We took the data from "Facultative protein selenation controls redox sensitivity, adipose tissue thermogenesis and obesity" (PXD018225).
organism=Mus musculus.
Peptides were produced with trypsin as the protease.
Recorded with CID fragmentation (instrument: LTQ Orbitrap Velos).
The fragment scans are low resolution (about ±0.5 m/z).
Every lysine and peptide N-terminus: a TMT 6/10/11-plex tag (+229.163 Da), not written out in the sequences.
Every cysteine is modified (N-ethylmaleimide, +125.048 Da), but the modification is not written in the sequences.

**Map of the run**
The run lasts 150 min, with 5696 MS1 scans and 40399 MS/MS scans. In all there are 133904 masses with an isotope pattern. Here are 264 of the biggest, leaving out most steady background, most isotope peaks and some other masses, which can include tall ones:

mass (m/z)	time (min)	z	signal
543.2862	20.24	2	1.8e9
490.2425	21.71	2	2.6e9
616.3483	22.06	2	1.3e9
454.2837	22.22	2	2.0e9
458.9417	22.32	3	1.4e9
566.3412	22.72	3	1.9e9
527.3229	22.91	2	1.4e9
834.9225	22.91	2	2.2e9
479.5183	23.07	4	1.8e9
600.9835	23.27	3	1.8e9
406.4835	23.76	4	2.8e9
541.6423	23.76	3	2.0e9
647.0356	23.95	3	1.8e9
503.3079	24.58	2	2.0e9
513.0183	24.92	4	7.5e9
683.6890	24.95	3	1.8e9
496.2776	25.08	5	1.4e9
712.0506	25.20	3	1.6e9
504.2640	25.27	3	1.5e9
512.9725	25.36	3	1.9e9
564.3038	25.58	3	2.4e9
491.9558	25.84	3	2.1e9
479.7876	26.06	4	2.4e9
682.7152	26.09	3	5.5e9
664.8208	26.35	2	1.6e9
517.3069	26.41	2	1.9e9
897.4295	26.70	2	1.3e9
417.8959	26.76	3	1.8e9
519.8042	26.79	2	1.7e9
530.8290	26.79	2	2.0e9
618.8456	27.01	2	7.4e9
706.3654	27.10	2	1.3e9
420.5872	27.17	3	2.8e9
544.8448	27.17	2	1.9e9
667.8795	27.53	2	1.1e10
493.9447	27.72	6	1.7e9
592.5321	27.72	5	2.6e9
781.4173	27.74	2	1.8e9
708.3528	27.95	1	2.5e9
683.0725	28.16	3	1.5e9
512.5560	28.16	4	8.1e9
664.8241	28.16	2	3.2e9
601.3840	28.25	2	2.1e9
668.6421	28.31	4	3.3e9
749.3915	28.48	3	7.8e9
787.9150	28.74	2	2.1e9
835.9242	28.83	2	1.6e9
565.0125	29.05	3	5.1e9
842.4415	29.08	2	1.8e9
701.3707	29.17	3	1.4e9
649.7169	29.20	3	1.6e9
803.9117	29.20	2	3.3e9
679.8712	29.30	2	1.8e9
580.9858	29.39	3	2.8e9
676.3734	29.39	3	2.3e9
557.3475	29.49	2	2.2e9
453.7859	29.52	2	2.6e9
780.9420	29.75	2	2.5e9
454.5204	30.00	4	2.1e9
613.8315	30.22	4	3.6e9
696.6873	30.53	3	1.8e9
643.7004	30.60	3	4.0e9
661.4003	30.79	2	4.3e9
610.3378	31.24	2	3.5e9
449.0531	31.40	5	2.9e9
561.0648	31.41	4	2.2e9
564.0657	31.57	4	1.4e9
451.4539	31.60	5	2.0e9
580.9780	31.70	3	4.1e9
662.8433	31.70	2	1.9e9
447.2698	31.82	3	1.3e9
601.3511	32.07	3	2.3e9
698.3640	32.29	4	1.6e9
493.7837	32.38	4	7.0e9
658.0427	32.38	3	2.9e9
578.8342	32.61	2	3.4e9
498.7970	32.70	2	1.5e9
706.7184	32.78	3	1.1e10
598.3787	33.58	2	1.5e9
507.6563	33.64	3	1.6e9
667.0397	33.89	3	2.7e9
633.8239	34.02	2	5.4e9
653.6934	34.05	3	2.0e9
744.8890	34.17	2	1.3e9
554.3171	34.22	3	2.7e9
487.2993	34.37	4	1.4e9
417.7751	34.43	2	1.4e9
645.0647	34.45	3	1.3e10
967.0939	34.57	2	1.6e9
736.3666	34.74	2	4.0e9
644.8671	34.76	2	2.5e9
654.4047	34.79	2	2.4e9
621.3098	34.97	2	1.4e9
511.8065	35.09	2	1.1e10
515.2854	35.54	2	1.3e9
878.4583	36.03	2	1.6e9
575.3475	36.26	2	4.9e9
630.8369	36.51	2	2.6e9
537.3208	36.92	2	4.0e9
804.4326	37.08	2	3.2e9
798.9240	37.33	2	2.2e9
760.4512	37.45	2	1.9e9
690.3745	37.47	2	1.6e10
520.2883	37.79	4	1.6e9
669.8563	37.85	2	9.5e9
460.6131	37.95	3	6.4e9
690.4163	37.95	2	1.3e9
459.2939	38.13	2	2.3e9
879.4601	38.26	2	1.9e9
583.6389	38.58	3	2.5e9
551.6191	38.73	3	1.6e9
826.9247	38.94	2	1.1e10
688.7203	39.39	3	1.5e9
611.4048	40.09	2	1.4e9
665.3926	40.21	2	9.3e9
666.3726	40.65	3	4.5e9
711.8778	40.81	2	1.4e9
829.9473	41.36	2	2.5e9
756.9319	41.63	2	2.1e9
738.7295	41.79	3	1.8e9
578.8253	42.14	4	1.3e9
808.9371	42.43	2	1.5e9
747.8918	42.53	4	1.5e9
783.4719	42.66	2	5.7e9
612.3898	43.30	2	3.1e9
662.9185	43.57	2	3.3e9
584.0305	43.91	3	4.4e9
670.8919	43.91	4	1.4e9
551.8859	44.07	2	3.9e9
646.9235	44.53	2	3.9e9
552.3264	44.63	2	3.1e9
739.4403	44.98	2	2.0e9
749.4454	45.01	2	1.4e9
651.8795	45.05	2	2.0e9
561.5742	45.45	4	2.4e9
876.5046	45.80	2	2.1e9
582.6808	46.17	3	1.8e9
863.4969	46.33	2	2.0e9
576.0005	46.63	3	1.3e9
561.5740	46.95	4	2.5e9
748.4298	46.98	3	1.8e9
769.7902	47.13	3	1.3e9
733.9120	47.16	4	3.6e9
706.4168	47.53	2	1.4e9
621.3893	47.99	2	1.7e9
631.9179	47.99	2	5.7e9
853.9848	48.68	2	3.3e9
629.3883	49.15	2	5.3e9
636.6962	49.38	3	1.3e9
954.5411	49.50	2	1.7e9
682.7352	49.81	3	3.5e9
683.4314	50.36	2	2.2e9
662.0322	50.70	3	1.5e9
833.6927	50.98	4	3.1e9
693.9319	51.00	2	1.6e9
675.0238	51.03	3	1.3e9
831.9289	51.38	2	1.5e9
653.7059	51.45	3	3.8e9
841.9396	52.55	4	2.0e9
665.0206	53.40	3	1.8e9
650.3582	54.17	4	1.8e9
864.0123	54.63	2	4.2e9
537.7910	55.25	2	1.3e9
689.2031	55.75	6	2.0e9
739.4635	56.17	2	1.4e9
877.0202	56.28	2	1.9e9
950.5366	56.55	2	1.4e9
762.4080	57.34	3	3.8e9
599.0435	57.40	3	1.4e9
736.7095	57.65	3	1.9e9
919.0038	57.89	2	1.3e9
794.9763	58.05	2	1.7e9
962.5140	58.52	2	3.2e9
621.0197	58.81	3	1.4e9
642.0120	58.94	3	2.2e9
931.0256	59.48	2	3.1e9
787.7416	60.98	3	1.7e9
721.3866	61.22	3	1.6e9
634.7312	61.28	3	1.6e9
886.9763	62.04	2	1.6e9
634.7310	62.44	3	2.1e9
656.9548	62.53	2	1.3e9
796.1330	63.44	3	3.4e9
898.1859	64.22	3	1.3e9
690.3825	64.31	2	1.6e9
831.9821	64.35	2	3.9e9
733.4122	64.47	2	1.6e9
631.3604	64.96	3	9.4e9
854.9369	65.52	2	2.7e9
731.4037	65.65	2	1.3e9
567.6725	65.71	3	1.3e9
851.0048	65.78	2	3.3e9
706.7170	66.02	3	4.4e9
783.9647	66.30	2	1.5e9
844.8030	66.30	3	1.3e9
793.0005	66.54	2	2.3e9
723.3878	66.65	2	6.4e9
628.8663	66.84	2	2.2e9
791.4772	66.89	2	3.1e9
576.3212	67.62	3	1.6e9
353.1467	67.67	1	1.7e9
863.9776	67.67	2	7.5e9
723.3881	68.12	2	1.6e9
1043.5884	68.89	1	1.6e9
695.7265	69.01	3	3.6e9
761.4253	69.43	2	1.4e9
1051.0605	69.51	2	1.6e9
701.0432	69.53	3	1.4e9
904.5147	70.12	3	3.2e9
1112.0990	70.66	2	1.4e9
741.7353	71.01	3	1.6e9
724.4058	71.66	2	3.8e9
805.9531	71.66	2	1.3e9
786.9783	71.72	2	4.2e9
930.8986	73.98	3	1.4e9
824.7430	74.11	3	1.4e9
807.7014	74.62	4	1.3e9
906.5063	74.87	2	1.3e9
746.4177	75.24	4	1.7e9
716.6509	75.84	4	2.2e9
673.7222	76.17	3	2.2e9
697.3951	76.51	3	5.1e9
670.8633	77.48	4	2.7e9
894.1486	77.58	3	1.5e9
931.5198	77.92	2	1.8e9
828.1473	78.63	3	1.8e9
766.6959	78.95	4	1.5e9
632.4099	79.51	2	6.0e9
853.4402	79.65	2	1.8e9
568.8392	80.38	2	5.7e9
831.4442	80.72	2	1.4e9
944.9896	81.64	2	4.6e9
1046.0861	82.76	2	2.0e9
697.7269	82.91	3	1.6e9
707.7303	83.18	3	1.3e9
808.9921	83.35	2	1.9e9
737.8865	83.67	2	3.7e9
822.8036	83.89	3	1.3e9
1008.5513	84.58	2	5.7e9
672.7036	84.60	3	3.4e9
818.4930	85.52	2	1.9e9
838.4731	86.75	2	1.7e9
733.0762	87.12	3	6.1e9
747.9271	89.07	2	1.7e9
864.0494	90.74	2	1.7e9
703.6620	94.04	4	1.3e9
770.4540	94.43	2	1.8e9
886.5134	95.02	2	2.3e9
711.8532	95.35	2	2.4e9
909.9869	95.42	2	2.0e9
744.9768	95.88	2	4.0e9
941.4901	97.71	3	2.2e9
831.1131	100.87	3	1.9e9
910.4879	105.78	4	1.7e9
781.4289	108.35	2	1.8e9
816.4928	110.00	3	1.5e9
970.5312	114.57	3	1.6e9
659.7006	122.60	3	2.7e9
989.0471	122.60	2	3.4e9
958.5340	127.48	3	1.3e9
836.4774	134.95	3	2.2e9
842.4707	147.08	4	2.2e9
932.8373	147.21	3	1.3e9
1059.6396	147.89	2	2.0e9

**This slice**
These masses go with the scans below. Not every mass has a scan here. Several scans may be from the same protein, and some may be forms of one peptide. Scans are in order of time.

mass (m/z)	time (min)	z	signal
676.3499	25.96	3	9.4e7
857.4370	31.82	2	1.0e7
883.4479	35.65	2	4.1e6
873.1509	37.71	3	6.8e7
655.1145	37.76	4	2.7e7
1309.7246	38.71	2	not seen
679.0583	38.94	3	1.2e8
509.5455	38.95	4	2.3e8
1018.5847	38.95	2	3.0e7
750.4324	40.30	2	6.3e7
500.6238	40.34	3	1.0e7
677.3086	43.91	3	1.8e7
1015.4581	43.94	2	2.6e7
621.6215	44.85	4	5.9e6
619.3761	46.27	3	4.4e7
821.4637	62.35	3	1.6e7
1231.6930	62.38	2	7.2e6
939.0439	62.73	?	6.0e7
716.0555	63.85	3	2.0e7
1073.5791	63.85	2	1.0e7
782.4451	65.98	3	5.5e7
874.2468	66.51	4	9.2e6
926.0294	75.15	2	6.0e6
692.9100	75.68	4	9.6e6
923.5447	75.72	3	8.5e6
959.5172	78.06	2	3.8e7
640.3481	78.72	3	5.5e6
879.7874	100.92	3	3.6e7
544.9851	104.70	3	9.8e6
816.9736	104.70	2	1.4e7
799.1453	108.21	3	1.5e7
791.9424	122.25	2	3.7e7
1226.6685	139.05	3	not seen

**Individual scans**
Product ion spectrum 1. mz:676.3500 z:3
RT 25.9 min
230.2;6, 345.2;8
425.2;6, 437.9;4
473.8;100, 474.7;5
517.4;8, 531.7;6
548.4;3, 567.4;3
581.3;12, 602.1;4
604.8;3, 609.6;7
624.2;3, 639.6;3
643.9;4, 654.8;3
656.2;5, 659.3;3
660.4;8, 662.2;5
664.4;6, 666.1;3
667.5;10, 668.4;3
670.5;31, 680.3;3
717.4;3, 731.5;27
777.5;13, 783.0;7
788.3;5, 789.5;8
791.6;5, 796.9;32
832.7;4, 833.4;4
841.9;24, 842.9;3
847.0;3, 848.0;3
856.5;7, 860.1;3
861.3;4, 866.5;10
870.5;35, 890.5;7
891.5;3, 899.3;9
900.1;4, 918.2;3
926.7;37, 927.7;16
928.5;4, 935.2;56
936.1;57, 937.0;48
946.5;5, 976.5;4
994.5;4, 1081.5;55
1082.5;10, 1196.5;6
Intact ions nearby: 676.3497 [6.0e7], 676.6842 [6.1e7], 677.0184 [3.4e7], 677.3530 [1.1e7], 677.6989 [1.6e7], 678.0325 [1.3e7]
Putative peptide: DEKDSQGENMFLR
Match probability: 99%
Close rivals: none in contention
From: Nuclear pore complex protein Nup93 (Nup93, Q8BJ71)
Identified fragments: 680.3: y5, 866.5: y7, 994.5: y8, 1081.5: y9, 1196.5: y10, 777.5: y11²⁺, 841.9: y12²⁺, 345.2: b1, 946.5: b4, 473.8: b4²⁺, 517.4: b5²⁺, 581.3: b6²⁺, 731.5: b9²⁺, 796.9: b10²⁺, 870.5: b11²⁺, 926.7: b12²⁺, 548.4: y4-H2O, 670.5: prec-H2O³⁺, 1082.5: y9+i

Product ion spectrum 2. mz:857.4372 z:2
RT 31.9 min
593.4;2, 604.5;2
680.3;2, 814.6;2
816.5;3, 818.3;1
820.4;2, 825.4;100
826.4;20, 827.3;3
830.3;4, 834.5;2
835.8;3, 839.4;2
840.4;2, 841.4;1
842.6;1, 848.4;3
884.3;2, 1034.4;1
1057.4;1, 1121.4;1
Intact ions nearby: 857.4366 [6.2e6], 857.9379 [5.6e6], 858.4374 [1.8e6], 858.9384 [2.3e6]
Putative peptide: SYLSGM[+15.9949]PECK
Match probability: 90%
Close rivals: none in contention
From: AP-2 complex subunit mu (Ap2m1, P84091)
Identified fragments: 830.3: y4, 593.4: b3, 884.3: b6, 848.4: prec-H2O²⁺

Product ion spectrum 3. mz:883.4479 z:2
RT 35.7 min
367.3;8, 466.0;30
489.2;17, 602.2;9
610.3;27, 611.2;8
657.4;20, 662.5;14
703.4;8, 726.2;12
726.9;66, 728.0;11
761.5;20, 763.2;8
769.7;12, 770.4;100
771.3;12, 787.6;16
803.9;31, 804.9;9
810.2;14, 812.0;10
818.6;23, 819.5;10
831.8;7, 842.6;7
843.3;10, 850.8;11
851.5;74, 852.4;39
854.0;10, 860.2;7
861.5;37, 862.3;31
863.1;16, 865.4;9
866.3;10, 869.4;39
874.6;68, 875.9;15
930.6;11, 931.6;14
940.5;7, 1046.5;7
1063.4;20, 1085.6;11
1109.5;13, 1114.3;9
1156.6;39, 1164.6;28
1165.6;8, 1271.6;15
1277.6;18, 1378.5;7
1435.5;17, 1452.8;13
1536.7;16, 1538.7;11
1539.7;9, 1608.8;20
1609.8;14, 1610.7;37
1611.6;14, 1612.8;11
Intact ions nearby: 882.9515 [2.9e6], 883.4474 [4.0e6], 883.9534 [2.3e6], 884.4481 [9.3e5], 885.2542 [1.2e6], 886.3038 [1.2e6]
Putative peptide: TGTLTTNQMSVCR
Match probability: 90%
Close rivals: none in contention
From: Sarcoplasmic/endoplasmic reticulum calcium ATPase 2 (Atp2a2, O55143) (or a close relative)
Identified fragments: 1063.4: y8, 1164.6: y9, 1277.6: y10, 1378.5: y11, 1435.5: y12, 489.2: b3, 602.2: b4, 703.4: b5, 1046.5: b8, 874.6: prec-H2O²⁺, 1165.6: y9+i

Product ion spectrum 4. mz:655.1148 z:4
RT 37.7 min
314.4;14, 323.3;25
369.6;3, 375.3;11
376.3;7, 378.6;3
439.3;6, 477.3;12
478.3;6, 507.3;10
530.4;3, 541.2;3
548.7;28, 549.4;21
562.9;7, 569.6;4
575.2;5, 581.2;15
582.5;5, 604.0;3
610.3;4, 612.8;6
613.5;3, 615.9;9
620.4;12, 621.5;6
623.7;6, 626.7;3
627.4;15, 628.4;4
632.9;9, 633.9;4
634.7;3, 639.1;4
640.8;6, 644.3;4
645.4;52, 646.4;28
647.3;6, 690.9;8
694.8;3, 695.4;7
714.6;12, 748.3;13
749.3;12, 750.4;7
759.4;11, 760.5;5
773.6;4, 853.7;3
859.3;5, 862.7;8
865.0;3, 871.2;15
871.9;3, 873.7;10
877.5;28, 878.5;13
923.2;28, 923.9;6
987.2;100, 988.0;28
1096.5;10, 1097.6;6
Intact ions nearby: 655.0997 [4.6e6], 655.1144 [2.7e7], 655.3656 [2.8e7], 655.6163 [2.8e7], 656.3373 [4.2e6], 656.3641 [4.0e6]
Putative peptide: NYLEQPGKECVQPATK
Match probability: 99%
Close rivals: none in contention
From: Sarcoplasmic/endoplasmic reticulum calcium ATPase 2 (Atp2a2, O55143)
Identified fragments: 477.3: y2, 645.4: y4, 323.3: y4²⁺, 773.6: y5, 548.7: y10³⁺, 871.2: y11²⁺, 581.2: y11³⁺, 507.3: b2, 620.4: b3, 375.3: b4²⁺, 877.5: b5, 759.4: b9²⁺, 873.7: b10²⁺, 923.2: b11²⁺, 987.2: b12²⁺, 530.4: y3-H2O, 627.4: y4-H2O, 621.5: b3+i, 646.4: y4+i, 878.5: b5+i

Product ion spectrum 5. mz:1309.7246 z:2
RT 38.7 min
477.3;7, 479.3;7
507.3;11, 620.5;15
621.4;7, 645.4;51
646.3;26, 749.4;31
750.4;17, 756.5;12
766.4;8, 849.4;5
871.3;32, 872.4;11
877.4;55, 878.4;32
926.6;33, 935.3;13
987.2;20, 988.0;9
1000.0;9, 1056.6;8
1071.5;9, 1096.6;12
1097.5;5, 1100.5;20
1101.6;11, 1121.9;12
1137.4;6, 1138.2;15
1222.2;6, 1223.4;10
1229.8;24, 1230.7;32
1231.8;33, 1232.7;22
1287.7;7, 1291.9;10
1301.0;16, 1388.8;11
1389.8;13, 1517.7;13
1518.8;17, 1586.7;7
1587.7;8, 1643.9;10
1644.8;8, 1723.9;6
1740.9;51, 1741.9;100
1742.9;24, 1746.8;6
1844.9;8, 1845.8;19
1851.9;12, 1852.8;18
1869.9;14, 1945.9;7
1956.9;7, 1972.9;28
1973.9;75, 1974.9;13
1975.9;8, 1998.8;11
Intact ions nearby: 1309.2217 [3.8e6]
Putative peptide: NYLEQPGKECVQPATK with an M+1 precursor
Match probability: 80%
Close rivals: NYLEQ[+0.9840]PGKECVQPATK, 15%
From: Sarcoplasmic/endoplasmic reticulum calcium ATPase 2 (Atp2a2, O55143)
Identified fragments (best match): 477.3: y2, 645.4: y4, 1100.5: y7, 1229.8: y8, 1586.7: y9, 1643.9: y10, 1740.9: y11, 871.3: y11²⁺, 935.3: y12²⁺, 1000.0: y13²⁺, 1137.4: y15²⁺, 507.3: b2, 620.5: b3, 749.4: b4, 877.4: b5, 1388.8: b8, 1517.7: b9, 1844.9: b11, 1972.9: b12, 987.2: b12²⁺, 1121.9: b15²⁺, 756.5: y5-NH3, 1723.9: y11-NH3, 479.3: a2, 849.4: a5, 621.4: b3+i, 646.3: y4+i, 750.4: b4+i, 878.4: b5+i, 1101.6: y7+i, 1587.7: y9+i, 1644.8: y10+i

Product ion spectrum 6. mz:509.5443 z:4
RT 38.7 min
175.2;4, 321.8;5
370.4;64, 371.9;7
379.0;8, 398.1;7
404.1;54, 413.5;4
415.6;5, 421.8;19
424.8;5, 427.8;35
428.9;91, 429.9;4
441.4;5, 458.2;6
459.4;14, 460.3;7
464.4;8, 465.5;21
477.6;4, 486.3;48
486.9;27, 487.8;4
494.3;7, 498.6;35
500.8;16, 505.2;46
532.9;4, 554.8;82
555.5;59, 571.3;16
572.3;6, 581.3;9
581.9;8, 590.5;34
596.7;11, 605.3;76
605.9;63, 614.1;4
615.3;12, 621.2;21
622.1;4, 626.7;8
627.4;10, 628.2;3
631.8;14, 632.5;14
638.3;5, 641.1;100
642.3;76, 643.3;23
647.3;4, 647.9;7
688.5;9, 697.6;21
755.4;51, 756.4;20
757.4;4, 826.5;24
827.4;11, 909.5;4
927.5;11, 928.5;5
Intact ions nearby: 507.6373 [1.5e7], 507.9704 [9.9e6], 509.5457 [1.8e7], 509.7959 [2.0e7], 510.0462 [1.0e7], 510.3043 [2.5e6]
Putative peptide: CLALATHDNPLKR
Match probability: 99%
Close rivals: none in contention
From: Sarcoplasmic/endoplasmic reticulum calcium ATPase 2 (Atp2a2, O55143)
Identified fragments: 175.2: y1, 371.9: y4²⁺, 428.9: y5²⁺, 486.3: y6²⁺, 554.8: y7²⁺, 370.4: y7³⁺, 605.3: y8²⁺, 404.1: y8³⁺, 641.1: y9²⁺, 427.8: y9³⁺, 697.6: y10²⁺, 465.5: y10³⁺, 458.2: b1, 571.3: b2, 755.4: b4, 826.5: b5, 927.5: b6, 464.4: b6²⁺, 532.9: b7²⁺, 590.5: b8²⁺, 647.3: b9²⁺, 621.2: b12³⁺, 627.4: y3-H2O, 631.8: y9-H2O²⁺, 688.5: y10-H2O²⁺, 909.5: b6-H2O, 581.3: b8-H2O²⁺, 505.2: prec-H2O⁴⁺, 572.3: b2+i, 756.4: b4+i, 827.4: b5+i, 928.5: b6+i

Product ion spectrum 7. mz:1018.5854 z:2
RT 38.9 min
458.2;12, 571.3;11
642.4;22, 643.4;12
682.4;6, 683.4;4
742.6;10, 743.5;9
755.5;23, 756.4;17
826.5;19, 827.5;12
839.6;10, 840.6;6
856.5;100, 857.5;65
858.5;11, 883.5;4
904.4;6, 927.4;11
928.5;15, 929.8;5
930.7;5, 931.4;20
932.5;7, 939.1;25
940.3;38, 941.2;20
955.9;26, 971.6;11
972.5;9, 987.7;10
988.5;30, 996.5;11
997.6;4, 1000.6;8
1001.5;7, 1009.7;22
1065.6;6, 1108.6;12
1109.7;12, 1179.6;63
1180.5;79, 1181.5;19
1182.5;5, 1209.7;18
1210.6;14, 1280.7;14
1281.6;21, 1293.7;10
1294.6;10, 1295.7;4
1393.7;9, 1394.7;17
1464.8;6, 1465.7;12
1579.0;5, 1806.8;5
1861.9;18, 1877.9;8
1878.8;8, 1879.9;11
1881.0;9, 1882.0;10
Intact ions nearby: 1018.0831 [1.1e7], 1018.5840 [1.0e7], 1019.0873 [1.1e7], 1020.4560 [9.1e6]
Putative peptide: CLALATHDNPLKR with an M+1 precursor
Match probability: 95%
Close rivals: none in contention
From: Sarcoplasmic/endoplasmic reticulum calcium ATPase 2 (Atp2a2, O55143)
Identified fragments: 742.6: y4, 856.5: y5, 971.6: y6, 1108.6: y7, 1209.7: y8, 1280.7: y9, 1393.7: y10, 1464.8: y11, 458.2: b1, 571.3: b2, 642.4: b3, 755.5: b4, 826.5: b5, 927.4: b6, 1179.6: b8, 1293.7: b9, 839.6: y5-NH3, 643.4: b3+i, 827.5: b5+i, 840.6: y5-NH3+i, 857.5: y5+i, 1210.6: y8+i, 1294.6: b9+i

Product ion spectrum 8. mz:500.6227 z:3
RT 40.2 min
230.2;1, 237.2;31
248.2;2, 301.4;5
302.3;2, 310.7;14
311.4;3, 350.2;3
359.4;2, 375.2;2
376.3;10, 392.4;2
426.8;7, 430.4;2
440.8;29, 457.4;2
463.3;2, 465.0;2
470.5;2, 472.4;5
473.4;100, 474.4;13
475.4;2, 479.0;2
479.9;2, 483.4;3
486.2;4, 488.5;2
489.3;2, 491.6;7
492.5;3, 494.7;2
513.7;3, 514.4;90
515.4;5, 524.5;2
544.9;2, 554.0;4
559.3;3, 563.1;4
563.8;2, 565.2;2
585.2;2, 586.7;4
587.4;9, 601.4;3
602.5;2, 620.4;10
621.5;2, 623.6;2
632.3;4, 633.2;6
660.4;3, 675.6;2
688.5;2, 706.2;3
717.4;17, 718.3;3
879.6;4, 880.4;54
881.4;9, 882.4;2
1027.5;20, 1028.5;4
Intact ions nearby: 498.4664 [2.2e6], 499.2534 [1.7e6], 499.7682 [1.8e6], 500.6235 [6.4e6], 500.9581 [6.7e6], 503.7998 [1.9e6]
Putative peptide: TEVTGYFPK
Match probability: 99%
Close rivals: none in contention
From: Lysosomal alpha-glucosidase (Gaa, P70699)
Identified fragments: 376.3: y1, 473.4: y2, 237.2: y2²⁺, 620.4: y3, 310.7: y3²⁺, 559.3: b3, 660.4: b4, 717.4: b5, 880.4: b6, 440.8: b6²⁺, 1027.5: b7, 514.4: b7²⁺, 350.2: b5-H2O²⁺, 554.0: b8-H2O²⁺, 474.4: y2+i, 621.5: y3+i, 718.3: b5+i, 881.4: b6+i, 1028.5: b7+i

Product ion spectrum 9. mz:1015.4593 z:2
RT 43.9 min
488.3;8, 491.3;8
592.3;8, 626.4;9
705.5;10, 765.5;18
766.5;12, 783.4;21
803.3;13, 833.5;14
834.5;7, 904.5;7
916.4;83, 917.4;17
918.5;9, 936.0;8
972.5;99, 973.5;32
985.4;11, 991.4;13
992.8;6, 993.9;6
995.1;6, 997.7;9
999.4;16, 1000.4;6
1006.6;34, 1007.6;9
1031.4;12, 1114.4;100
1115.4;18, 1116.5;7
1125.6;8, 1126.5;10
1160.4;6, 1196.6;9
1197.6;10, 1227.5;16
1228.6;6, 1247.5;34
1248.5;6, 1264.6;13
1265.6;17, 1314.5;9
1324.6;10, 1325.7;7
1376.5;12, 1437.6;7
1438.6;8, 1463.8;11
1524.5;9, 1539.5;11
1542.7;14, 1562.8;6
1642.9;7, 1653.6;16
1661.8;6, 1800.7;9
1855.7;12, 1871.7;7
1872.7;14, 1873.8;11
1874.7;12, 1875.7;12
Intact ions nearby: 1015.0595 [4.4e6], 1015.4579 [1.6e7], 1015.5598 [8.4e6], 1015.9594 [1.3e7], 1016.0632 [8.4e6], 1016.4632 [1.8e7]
Putative peptide: FNYESEDISCPSER
Match probability: 99%
Close rivals: none in contention
From: Anoctamin-6 (Ano6, Q6P9J9)
Identified fragments: 488.3: y4, 803.3: y6, 916.4: y7, 1031.4: y8, 1160.4: y9, 1247.5: y10, 1376.5: y11, 1539.5: y12, 1653.6: y13, 491.3: b2, 783.4: b4, 999.4: b6, 1114.4: b7, 1227.5: b8, 1314.5: b9, 1542.7: b10, 1855.7: b13, 765.5: b4-H2O, 1524.5: b10-H2O, 626.4: a3, 1006.6: prec-H2O²⁺, 917.4: y7+i, 1000.4: b6+i, 1115.4: b7+i, 1228.6: b8+i, 1248.5: y10+i

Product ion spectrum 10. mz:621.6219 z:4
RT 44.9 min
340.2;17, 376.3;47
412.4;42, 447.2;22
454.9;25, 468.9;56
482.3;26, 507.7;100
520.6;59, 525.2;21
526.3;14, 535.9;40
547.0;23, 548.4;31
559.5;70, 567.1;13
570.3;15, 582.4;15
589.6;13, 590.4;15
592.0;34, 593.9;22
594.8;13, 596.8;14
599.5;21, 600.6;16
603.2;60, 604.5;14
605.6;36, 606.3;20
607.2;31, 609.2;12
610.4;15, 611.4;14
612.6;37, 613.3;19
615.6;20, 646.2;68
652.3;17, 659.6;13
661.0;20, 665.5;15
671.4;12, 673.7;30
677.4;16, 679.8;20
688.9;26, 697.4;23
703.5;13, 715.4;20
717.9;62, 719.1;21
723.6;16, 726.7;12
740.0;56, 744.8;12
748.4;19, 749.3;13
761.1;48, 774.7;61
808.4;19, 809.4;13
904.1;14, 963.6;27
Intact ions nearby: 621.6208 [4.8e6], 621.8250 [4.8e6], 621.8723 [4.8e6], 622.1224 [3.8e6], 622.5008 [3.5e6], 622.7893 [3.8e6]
Putative peptide: VLHDEILNKPM[+15.9949]ETLK
Match probability: 99%
Close rivals: none in contention
From: UDP-N-acetylglucosamine transporter (Slc35a3, Q8R1T4)
Identified fragments: 376.3: y1, 590.4: y3, 963.6: y6, 661.0: y7²⁺, 717.9: y8²⁺, 774.7: y9²⁺, 412.4: b5²⁺, 468.9: b6²⁺, 525.2: b7²⁺, 582.4: b8²⁺, 761.1: b9²⁺, 507.7: b9³⁺

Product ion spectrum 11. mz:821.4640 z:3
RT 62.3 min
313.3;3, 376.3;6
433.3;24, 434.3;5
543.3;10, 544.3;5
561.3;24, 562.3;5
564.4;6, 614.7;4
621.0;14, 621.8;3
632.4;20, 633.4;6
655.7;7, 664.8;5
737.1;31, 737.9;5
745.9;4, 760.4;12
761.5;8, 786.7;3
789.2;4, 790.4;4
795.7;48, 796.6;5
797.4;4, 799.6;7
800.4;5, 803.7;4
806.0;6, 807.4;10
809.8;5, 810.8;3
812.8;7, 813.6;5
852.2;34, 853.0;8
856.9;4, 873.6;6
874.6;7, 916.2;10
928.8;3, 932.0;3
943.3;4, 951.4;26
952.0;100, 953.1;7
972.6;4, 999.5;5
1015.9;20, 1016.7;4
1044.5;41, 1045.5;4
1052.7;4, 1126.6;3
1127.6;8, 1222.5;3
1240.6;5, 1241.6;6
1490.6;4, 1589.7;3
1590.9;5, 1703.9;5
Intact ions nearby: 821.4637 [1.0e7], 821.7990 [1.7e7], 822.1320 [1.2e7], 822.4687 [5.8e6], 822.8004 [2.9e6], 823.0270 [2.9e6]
Putative peptide: EALGPSSQQISYVIQAQGK
Match probability: 99%
Close rivals: none in contention
From: Disintegrin and metalloproteinase domain-containing protein 9 (Adam9, Q61072)
Identified fragments: 376.3: y1, 433.3: y2, 561.3: y3, 632.4: y4, 760.4: y5, 873.6: y6, 972.6: y7, 932.0: y15²⁺, 1052.7: y18²⁺, 543.3: b3, 999.5: b8, 1127.6: b9, 564.4: b9²⁺, 1240.6: b10, 621.0: b10²⁺, 1490.6: b12, 745.9: b12²⁺, 1589.7: b13, 795.7: b13²⁺, 852.2: b14²⁺, 916.2: b15²⁺, 1015.9: b17²⁺, 1044.5: b18²⁺, 737.1: b12-H2O²⁺, 951.4: b16²⁺ or y16-H2O²⁺, 434.3: y2+i, 562.3: y3+i, 633.4: y4+i, 761.5: y5+i

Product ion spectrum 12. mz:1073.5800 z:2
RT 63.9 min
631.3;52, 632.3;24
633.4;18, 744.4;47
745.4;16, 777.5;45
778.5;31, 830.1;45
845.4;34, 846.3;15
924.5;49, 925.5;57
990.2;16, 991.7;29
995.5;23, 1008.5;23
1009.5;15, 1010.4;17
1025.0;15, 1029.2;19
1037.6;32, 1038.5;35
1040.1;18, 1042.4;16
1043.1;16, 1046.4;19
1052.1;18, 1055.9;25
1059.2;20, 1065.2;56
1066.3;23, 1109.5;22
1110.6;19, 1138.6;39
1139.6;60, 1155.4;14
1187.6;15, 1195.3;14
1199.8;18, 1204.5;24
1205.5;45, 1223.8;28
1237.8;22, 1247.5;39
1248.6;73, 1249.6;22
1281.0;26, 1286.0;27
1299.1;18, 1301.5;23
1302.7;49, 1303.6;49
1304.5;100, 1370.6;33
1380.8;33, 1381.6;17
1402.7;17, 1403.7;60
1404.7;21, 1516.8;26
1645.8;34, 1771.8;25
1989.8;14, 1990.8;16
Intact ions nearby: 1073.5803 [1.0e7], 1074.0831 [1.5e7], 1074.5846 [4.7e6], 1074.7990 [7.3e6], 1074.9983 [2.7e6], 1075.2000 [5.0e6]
Putative peptide: SNAEITYTLFGSGAEK
Match probability: 99%
Close rivals: none in contention
From: FAT atypical cadherin 1 (Fat1, A0A1L1SQU7)
Identified fragments: 633.4: y4, 777.5: y6, 924.5: y7, 1037.6: y8, 1138.6: y9, 1402.7: y11, 631.3: b4, 744.4: b5, 845.4: b6, 1008.5: b7, 1109.5: b8, 632.3: b4+i, 745.4: b5+i, 846.3: b6+i, 1009.5: b7+i, 1110.6: b8+i

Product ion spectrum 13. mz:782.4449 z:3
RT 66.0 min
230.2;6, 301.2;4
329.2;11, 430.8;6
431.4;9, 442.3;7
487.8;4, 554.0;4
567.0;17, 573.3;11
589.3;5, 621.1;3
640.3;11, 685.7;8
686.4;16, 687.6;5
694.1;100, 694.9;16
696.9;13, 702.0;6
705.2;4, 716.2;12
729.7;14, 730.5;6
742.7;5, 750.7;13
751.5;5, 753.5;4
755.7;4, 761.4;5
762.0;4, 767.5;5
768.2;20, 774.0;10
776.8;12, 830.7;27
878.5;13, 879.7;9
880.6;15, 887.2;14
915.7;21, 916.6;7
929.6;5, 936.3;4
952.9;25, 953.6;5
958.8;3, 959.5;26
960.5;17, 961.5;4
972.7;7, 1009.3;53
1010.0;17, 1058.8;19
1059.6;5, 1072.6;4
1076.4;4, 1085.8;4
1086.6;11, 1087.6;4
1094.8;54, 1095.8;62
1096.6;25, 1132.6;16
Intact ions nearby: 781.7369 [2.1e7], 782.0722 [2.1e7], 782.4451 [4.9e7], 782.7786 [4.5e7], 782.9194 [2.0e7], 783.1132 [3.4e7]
Putative peptide: VIMITGDNKGTAVAICR
Match probability: 99%
Close rivals: none in contention
From: Sarcoplasmic/endoplasmic reticulum calcium ATPase 2 (Atp2a2, O55143)
Identified fragments: 694.1: y10²⁺, 887.2: y14²⁺, 952.9: y15²⁺, 1009.3: y16²⁺, 329.2: b1, 442.3: b2, 573.3: b3, 959.5: b7, 716.2: b9²⁺, 915.7: b14²⁺, 1086.6: b16²⁺, 301.2: a1, 686.4: y5 or b4, 830.7: b12²⁺ or y13²⁺, 776.8: prec-H2O³⁺, 960.5: b7+i

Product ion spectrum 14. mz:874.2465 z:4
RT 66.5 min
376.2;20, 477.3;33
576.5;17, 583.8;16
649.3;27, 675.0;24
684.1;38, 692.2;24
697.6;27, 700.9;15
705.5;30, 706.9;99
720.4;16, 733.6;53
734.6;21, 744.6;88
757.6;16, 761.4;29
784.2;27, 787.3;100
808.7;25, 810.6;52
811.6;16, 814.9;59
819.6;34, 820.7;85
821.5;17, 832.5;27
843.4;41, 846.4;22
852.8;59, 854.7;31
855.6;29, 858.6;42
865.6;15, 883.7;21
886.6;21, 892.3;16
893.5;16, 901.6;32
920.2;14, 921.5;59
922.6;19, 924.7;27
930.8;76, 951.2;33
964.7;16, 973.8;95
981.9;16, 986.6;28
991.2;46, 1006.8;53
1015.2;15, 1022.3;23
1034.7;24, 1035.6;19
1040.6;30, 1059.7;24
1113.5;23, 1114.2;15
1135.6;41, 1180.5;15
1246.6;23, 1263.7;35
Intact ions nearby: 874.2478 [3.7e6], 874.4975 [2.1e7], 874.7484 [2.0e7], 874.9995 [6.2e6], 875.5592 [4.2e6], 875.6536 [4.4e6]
Putative peptide: GSPKPAAVEAVTAAGSQHIQTLTDEVTK
Match probability: 99%
Close rivals: none in contention
From: Methionine--tRNA ligase, cytoplasmic (Mars1, Q68FL6)
Identified fragments: 376.2: y1, 477.3: y2, 576.5: y3, 705.5: y4, 921.5: y6, 1034.7: y7, 1135.6: y8, 1263.7: y9, 757.6: y11²⁺, 964.7: y16²⁺, 1015.2: y17²⁺, 583.8: b8²⁺, 684.1: b10²⁺, 784.2: b12²⁺, 819.6: b13²⁺, 883.7: b15²⁺, 991.2: b17²⁺, 1059.7: b18²⁺, 706.9: b18³⁺, 744.6: b19³⁺, 787.3: b20³⁺, 858.6: b22³⁺, 930.8: b24³⁺, 973.8: b25³⁺, 1006.8: b26³⁺, 733.6: b11²⁺ or y19³⁺, 922.6: y6+i, 1035.6: y7+i

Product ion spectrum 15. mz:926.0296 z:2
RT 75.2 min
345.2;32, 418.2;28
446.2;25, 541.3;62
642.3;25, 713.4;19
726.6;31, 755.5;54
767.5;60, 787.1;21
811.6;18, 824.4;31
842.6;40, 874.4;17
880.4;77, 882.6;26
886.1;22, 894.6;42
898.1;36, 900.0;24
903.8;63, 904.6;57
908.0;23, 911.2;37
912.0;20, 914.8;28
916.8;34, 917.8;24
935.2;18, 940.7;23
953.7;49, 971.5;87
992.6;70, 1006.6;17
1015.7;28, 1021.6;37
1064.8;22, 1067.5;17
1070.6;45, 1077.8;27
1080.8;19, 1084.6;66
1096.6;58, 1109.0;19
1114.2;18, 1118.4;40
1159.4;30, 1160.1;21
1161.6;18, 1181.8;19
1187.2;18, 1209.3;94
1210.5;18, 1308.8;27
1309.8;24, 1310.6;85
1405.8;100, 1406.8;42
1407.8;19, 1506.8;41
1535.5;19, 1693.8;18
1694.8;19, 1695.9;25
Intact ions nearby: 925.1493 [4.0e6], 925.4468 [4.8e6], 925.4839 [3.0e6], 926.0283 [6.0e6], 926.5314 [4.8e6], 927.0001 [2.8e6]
Putative peptide: DTPVLSELPEPVVAR
Match probability: 99%
Close rivals: none in contention
From: Adipocyte enhancer-binding protein 1 (Aebp1, Q640N1)
Identified fragments: 541.3: y5, 767.5: y7, 880.4: y8, 1096.6: y10, 1308.8: y12, 1405.8: y13, 1506.8: y14, 446.2: b2, 642.3: b4, 755.5: b5, 842.6: b6, 971.5: b7, 1084.6: b8, 1310.6: b10, 1407.8: b11, 824.4: b6-H2O, 418.2: a2, 345.2: y3 or b1, 916.8: prec-H2O²⁺, 1309.8: y12+i, 1406.8: y13+i

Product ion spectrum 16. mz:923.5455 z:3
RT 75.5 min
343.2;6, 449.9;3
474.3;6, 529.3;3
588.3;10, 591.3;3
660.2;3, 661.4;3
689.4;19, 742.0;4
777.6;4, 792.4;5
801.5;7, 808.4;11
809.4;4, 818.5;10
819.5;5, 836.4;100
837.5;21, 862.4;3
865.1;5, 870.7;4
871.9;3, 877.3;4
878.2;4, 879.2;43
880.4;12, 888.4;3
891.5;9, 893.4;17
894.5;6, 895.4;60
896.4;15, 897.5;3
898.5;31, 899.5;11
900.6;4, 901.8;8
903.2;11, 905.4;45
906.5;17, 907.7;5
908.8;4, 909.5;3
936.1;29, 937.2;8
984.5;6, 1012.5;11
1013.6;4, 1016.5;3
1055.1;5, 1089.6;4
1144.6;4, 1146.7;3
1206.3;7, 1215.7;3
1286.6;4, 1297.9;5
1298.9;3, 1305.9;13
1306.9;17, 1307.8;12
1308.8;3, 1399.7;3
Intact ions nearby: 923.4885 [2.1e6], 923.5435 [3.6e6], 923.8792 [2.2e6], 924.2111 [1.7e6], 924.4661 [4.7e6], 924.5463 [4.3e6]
Putative peptide: QGNMTAALQAALKNPPINTK
Match probability: 99%
Close rivals: none in contention
From: Actin-related protein 2/3 complex subunit 5 (Arpc5, Q9CPW4)
Identified fragments: 591.3: y3, 801.5: y5, 898.5: y6, 449.9: y6²⁺, 1012.5: y7, 777.6: y10²⁺, 877.3: y12²⁺, 1055.1: y16²⁺, 1206.3: y19²⁺, 529.3: b3, 660.2: b4, 903.2: b7, 1016.5: b8, 1144.6: b9, 1215.7: b10, 1286.6: b11, 1399.7: b12, 879.2: b13²⁺, 936.1: b14²⁺, 984.5: b15²⁺, 1089.6: b17²⁺, 1146.7: b18²⁺, 899.5: y6+i, 1013.6: y7+i

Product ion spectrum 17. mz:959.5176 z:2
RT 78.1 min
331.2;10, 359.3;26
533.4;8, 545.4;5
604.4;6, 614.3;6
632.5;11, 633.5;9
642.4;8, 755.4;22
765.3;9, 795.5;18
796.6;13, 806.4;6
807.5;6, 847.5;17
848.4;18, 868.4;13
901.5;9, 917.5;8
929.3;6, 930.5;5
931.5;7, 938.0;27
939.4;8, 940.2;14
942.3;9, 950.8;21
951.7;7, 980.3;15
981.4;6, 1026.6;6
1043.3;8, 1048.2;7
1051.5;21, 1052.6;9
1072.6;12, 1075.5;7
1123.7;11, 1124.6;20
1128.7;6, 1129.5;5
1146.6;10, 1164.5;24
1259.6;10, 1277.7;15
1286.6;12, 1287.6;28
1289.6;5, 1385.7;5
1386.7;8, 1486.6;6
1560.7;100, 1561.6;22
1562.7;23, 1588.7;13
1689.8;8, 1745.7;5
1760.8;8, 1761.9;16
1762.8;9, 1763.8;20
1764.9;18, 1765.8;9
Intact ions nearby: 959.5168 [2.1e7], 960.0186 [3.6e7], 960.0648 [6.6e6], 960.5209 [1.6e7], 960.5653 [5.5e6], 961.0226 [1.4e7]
Putative peptide: TTTVYYIGWCK
Match probability: 99%
Close rivals: none in contention
From: MICOS complex subunit Mic27 (Apool, Q78IK4)
Identified fragments: 847.5: y4, 1123.7: y6, 1286.6: y7, 1385.7: y8, 331.2: b1, 533.4: b3, 632.5: b4, 795.5: b5, 1128.7: b8, 359.3: y1-NH3, 614.3: b4-H2O, 930.5: a6, 950.8: prec-H2O²⁺, 1129.5: b8+i

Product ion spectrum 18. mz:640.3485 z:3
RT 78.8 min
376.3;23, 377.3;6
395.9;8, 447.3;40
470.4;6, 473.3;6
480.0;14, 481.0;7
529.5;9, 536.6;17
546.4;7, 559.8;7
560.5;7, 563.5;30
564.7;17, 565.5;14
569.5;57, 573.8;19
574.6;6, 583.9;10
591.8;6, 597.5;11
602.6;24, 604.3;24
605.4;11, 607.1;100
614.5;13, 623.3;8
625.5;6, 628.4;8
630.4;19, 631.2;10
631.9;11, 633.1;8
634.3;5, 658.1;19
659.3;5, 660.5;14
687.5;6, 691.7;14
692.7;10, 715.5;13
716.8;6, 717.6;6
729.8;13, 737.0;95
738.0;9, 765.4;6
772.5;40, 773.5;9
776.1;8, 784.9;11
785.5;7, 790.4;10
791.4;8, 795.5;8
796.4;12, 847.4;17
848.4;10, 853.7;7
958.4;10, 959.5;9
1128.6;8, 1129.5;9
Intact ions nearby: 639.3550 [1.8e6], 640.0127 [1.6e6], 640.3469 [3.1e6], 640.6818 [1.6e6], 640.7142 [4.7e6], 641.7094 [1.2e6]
Putative peptide: TTTVYYIGWCK with an M+1 precursor
Match probability: 90%
Close rivals: none in contention
From: MICOS complex subunit Mic27 (Apool, Q78IK4)
Identified fragments: 376.3: y1, 604.3: y2, 790.4: y3, 395.9: y3²⁺, 847.4: y4, 795.5: b5, 958.4: b6, 480.0: b6²⁺, 536.6: b7²⁺, 1128.6: b8, 564.7: b8²⁺, 658.1: b9²⁺, 785.5: y10-H2O²⁺, 377.3: y1+i, 605.4: y2+i, 848.4: y4+i

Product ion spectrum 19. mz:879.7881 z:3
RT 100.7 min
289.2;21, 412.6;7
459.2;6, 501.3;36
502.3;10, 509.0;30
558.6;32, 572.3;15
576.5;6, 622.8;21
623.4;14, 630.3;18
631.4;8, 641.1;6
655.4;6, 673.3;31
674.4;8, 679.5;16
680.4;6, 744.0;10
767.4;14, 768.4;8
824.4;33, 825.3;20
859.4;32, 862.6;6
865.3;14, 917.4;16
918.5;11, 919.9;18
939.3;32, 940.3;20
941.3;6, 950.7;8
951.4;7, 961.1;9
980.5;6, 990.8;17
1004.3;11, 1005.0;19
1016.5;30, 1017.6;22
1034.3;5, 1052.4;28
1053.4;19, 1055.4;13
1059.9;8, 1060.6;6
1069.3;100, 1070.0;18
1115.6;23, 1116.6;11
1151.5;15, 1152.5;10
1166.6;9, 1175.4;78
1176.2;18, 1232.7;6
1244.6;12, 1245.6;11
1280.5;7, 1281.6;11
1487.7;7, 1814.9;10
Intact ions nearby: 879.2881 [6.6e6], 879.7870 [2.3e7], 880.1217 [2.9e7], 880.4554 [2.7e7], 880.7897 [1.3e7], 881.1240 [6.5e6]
Putative peptide: DVQTPFVVELEVLDGHEPDGGR
Match probability: 99%
Close rivals: none in contention
From: Acyl-coenzyme A thioesterase 5 (Acot5, Q6Q2Z6)
Identified fragments: 289.2: y3, 501.3: y5, 630.3: y6, 767.4: y7, 824.4: y8, 412.6: y8²⁺, 939.3: y9, 1052.4: y10, 1151.5: y11, 576.5: y11²⁺, 1280.5: y12, 641.1: y12²⁺, 572.3: b3, 673.3: b4, 917.4: b6, 1016.5: b7, 509.0: b7²⁺, 1115.6: b8, 558.6: b8²⁺, 1244.6: b9, 622.8: b9²⁺, 679.5: b10²⁺, 744.0: b11²⁺, 1005.0: b16²⁺, 1069.3: b17²⁺, 1175.4: b19²⁺, 1034.3: y10-H2O, 655.4: b4-H2O, 1166.6: b19-NH3²⁺ or b19-H2O²⁺, 502.3: y5+i, 631.4: y6+i, 674.4: b4+i, 768.4: y7+i, 825.3: y8+i, 918.5: b6+i, 940.3: y9+i, 1017.6: b7+i, 1053.4: y10+i, 1116.6: b8+i, 1152.5: y11+i, 1245.6: b9+i

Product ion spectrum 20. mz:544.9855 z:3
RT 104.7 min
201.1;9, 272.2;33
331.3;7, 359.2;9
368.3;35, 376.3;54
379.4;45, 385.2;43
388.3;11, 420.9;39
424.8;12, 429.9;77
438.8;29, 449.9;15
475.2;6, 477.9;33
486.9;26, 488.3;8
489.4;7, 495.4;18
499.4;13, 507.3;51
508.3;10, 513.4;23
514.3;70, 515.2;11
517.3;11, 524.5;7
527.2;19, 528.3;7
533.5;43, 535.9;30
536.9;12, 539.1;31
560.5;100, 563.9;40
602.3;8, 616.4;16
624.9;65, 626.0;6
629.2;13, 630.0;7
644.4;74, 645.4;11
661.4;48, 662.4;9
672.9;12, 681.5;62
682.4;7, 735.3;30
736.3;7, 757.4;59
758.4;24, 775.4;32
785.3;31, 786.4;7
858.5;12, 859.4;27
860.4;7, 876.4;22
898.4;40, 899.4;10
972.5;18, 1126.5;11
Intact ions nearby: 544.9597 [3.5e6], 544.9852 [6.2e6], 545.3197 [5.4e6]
Putative peptide: VAIMITNFELPR
Match probability: 99%
Close rivals: none in contention
From: Anoctamin-6 (Ano6, Q6P9J9)
Identified fragments: 272.2: y2, 385.2: y3, 514.3: y4, 661.4: y5, 331.3: y5²⁺, 775.4: y6, 388.3: y6²⁺, 876.4: y7, 438.8: y7²⁺, 513.4: b3, 644.4: b4, 757.4: b5, 858.5: b6, 429.9: b6²⁺, 486.9: b7²⁺, 560.5: b8²⁺, 624.9: b9²⁺, 681.5: b10²⁺, 420.9: b6-H2O²⁺, 477.9: b7-H2O²⁺, 495.4: y8²⁺ or b3-H2O, 972.5: b7 or y8-NH3, 539.1: prec-H2O³⁺, 515.2: y4+i, 645.4: b4+i, 662.4: y5+i, 758.4: b5+i

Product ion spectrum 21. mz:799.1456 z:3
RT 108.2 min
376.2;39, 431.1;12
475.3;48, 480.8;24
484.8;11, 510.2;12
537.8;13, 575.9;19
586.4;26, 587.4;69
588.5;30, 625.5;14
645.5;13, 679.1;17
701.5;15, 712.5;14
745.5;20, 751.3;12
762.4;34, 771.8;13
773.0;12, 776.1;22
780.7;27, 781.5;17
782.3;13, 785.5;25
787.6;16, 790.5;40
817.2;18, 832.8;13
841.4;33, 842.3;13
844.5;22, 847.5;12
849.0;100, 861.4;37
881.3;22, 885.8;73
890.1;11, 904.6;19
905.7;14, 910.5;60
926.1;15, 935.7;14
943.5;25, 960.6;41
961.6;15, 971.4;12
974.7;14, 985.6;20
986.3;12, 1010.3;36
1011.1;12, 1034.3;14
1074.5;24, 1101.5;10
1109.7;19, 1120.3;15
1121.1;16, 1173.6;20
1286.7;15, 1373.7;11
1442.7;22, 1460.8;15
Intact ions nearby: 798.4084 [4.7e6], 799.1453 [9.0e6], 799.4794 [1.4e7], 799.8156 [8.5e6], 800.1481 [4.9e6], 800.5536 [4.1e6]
Putative peptide: FGNVDVVNVLSSHPLIVK
Match probability: 99%
Close rivals: none in contention
From: Ankyrin repeat and LEM domain-containing protein 2 (Ankle2, Q6P1H6)
Identified fragments: 376.2: y1, 475.3: y2, 701.5: y4, 935.7: y6, 1109.7: y8, 1010.3: y17²⁺, 762.4: b5, 861.4: b6, 960.6: b7, 1074.5: b8, 1173.6: b9, 587.4: b9²⁺, 1286.7: b10, 1373.7: b11, 1460.8: b12, 904.6: b15²⁺, 943.5: b7-NH3, 1442.7: b12-H2O, 790.5: b13-H2O²⁺, 961.6: b7+i

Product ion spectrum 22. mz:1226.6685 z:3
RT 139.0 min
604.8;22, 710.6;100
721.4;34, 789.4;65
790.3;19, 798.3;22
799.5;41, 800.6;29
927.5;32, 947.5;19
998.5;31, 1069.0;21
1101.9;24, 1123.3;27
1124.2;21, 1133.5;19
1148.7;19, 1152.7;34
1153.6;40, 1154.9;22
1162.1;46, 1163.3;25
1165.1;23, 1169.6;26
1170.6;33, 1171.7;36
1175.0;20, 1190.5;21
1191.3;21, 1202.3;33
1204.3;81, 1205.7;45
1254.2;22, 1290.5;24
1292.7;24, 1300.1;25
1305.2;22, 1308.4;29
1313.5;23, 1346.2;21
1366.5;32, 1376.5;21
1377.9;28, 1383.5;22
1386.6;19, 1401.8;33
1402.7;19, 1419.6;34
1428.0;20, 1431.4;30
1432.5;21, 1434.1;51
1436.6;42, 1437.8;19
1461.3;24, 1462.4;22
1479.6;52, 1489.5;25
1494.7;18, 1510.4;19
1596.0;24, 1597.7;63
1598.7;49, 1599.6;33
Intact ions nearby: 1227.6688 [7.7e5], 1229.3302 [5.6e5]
Putative peptide: EVTVLGVATAPTQVLSN[+0.9840]GIPVSNFTYSPDNK
Match probability: 45%
Close rivals: EVTVLGVATAPTQVLSNGIPVSNFTYSPDNK with an M+1 precursor, 15%
From: Lysosomal alpha-glucosidase (Gaa, P70699), if the peptide is right
Identified fragments (best match): 789.4: y5, 1597.7: y12, 799.5: y12²⁺, 1290.5: y22²⁺, 1376.5: y24²⁺, 927.5: b7, 998.5: b8, 1170.6: b10, 1596.0: b14, 1313.5: b24²⁺, 1152.7: b10-H2O, 790.3: y5+i, 1598.7: y12+i

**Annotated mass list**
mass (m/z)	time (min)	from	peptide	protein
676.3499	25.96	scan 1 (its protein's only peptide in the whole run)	DEKDSQGENMFLR	Nup93 (rests on one peptide)
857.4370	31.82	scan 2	SYLSGM[+15.9949]PECK	Ap2m1
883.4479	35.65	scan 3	TGTLTTNQMSVCR	Atp2a2 (or a close relative)
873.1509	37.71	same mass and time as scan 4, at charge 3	NYLEQPGKECVQPATK	Atp2a2
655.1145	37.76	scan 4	NYLEQPGKECVQPATK	Atp2a2
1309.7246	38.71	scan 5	NYLEQPGKECVQPATK with an M+1 precursor (uncertain)	Atp2a2
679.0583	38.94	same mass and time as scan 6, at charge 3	CLALATHDNPLKR	Atp2a2
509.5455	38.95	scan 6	CLALATHDNPLKR	Atp2a2
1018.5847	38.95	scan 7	CLALATHDNPLKR with an M+1 precursor	Atp2a2
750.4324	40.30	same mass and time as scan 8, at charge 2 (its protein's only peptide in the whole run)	TEVTGYFPK	Gaa (rests on one peptide)
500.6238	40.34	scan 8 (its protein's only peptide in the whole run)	TEVTGYFPK	Gaa (rests on one peptide)
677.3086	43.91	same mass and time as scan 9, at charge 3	FNYESEDISCPSER	Ano6
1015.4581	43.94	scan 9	FNYESEDISCPSER	Ano6
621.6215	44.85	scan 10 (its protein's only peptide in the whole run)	VLHDEILNKPM[+15.9949]ETLK	Slc35a3 (rests on one peptide)
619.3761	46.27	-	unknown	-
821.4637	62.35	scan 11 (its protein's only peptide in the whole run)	EALGPSSQQISYVIQAQGK	Adam9 (rests on one peptide)
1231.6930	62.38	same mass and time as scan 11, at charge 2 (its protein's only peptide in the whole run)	EALGPSSQQISYVIQAQGK	Adam9 (rests on one peptide)
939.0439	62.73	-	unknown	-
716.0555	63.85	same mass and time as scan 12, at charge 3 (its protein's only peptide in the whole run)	SNAEITYTLFGSGAEK	Fat1 (rests on one peptide)
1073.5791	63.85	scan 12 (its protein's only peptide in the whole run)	SNAEITYTLFGSGAEK	Fat1 (rests on one peptide)
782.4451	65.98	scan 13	VIMITGDNKGTAVAICR	Atp2a2
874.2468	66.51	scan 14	GSPKPAAVEAVTAAGSQHIQTLTDEVTK	Mars1
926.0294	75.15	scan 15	DTPVLSELPEPVVAR	Aebp1
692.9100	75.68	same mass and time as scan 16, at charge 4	QGNMTAALQAALKNPPINTK	Arpc5
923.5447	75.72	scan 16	QGNMTAALQAALKNPPINTK	Arpc5
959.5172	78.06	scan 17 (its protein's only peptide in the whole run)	TTTVYYIGWCK	Apool (rests on one peptide)
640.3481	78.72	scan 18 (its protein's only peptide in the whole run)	TTTVYYIGWCK with an M+1 precursor	Apool (rests on one peptide)
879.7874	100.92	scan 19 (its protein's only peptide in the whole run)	DVQTPFVVELEVLDGHEPDGGR	Acot5 (rests on one peptide)
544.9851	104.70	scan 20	VAIMITNFELPR	Ano6
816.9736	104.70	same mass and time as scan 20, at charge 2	VAIMITNFELPR	Ano6
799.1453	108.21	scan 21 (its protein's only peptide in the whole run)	FGNVDVVNVLSSHPLIVK	Ankle2 (rests on one peptide)
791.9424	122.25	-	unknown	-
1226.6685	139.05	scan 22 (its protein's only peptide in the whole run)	EVTVLGVATAPTQVLSN[+0.9840]GIPVSNFTYSPDNK (only a guess)	Gaa, if the peptide is right (rests on one peptide)

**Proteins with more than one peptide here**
- Scans 3, 4, 5, 6, 7 and 13: 4 peptides of Sarcoplasmic/endoplasmic reticulum calcium ATPase 2 (Atp2a2, O55143). These scans cover residues 353-365, 560-572, 620-636 and 989-1004 of its 1044 residues. 1 of the peptides could also come from a close relative.
- Scans 9 and 20: 2 peptides of Anoctamin-6 (Ano6, Q6P9J9). These scans cover residues 253-266 and 531-542 of its 911 residues.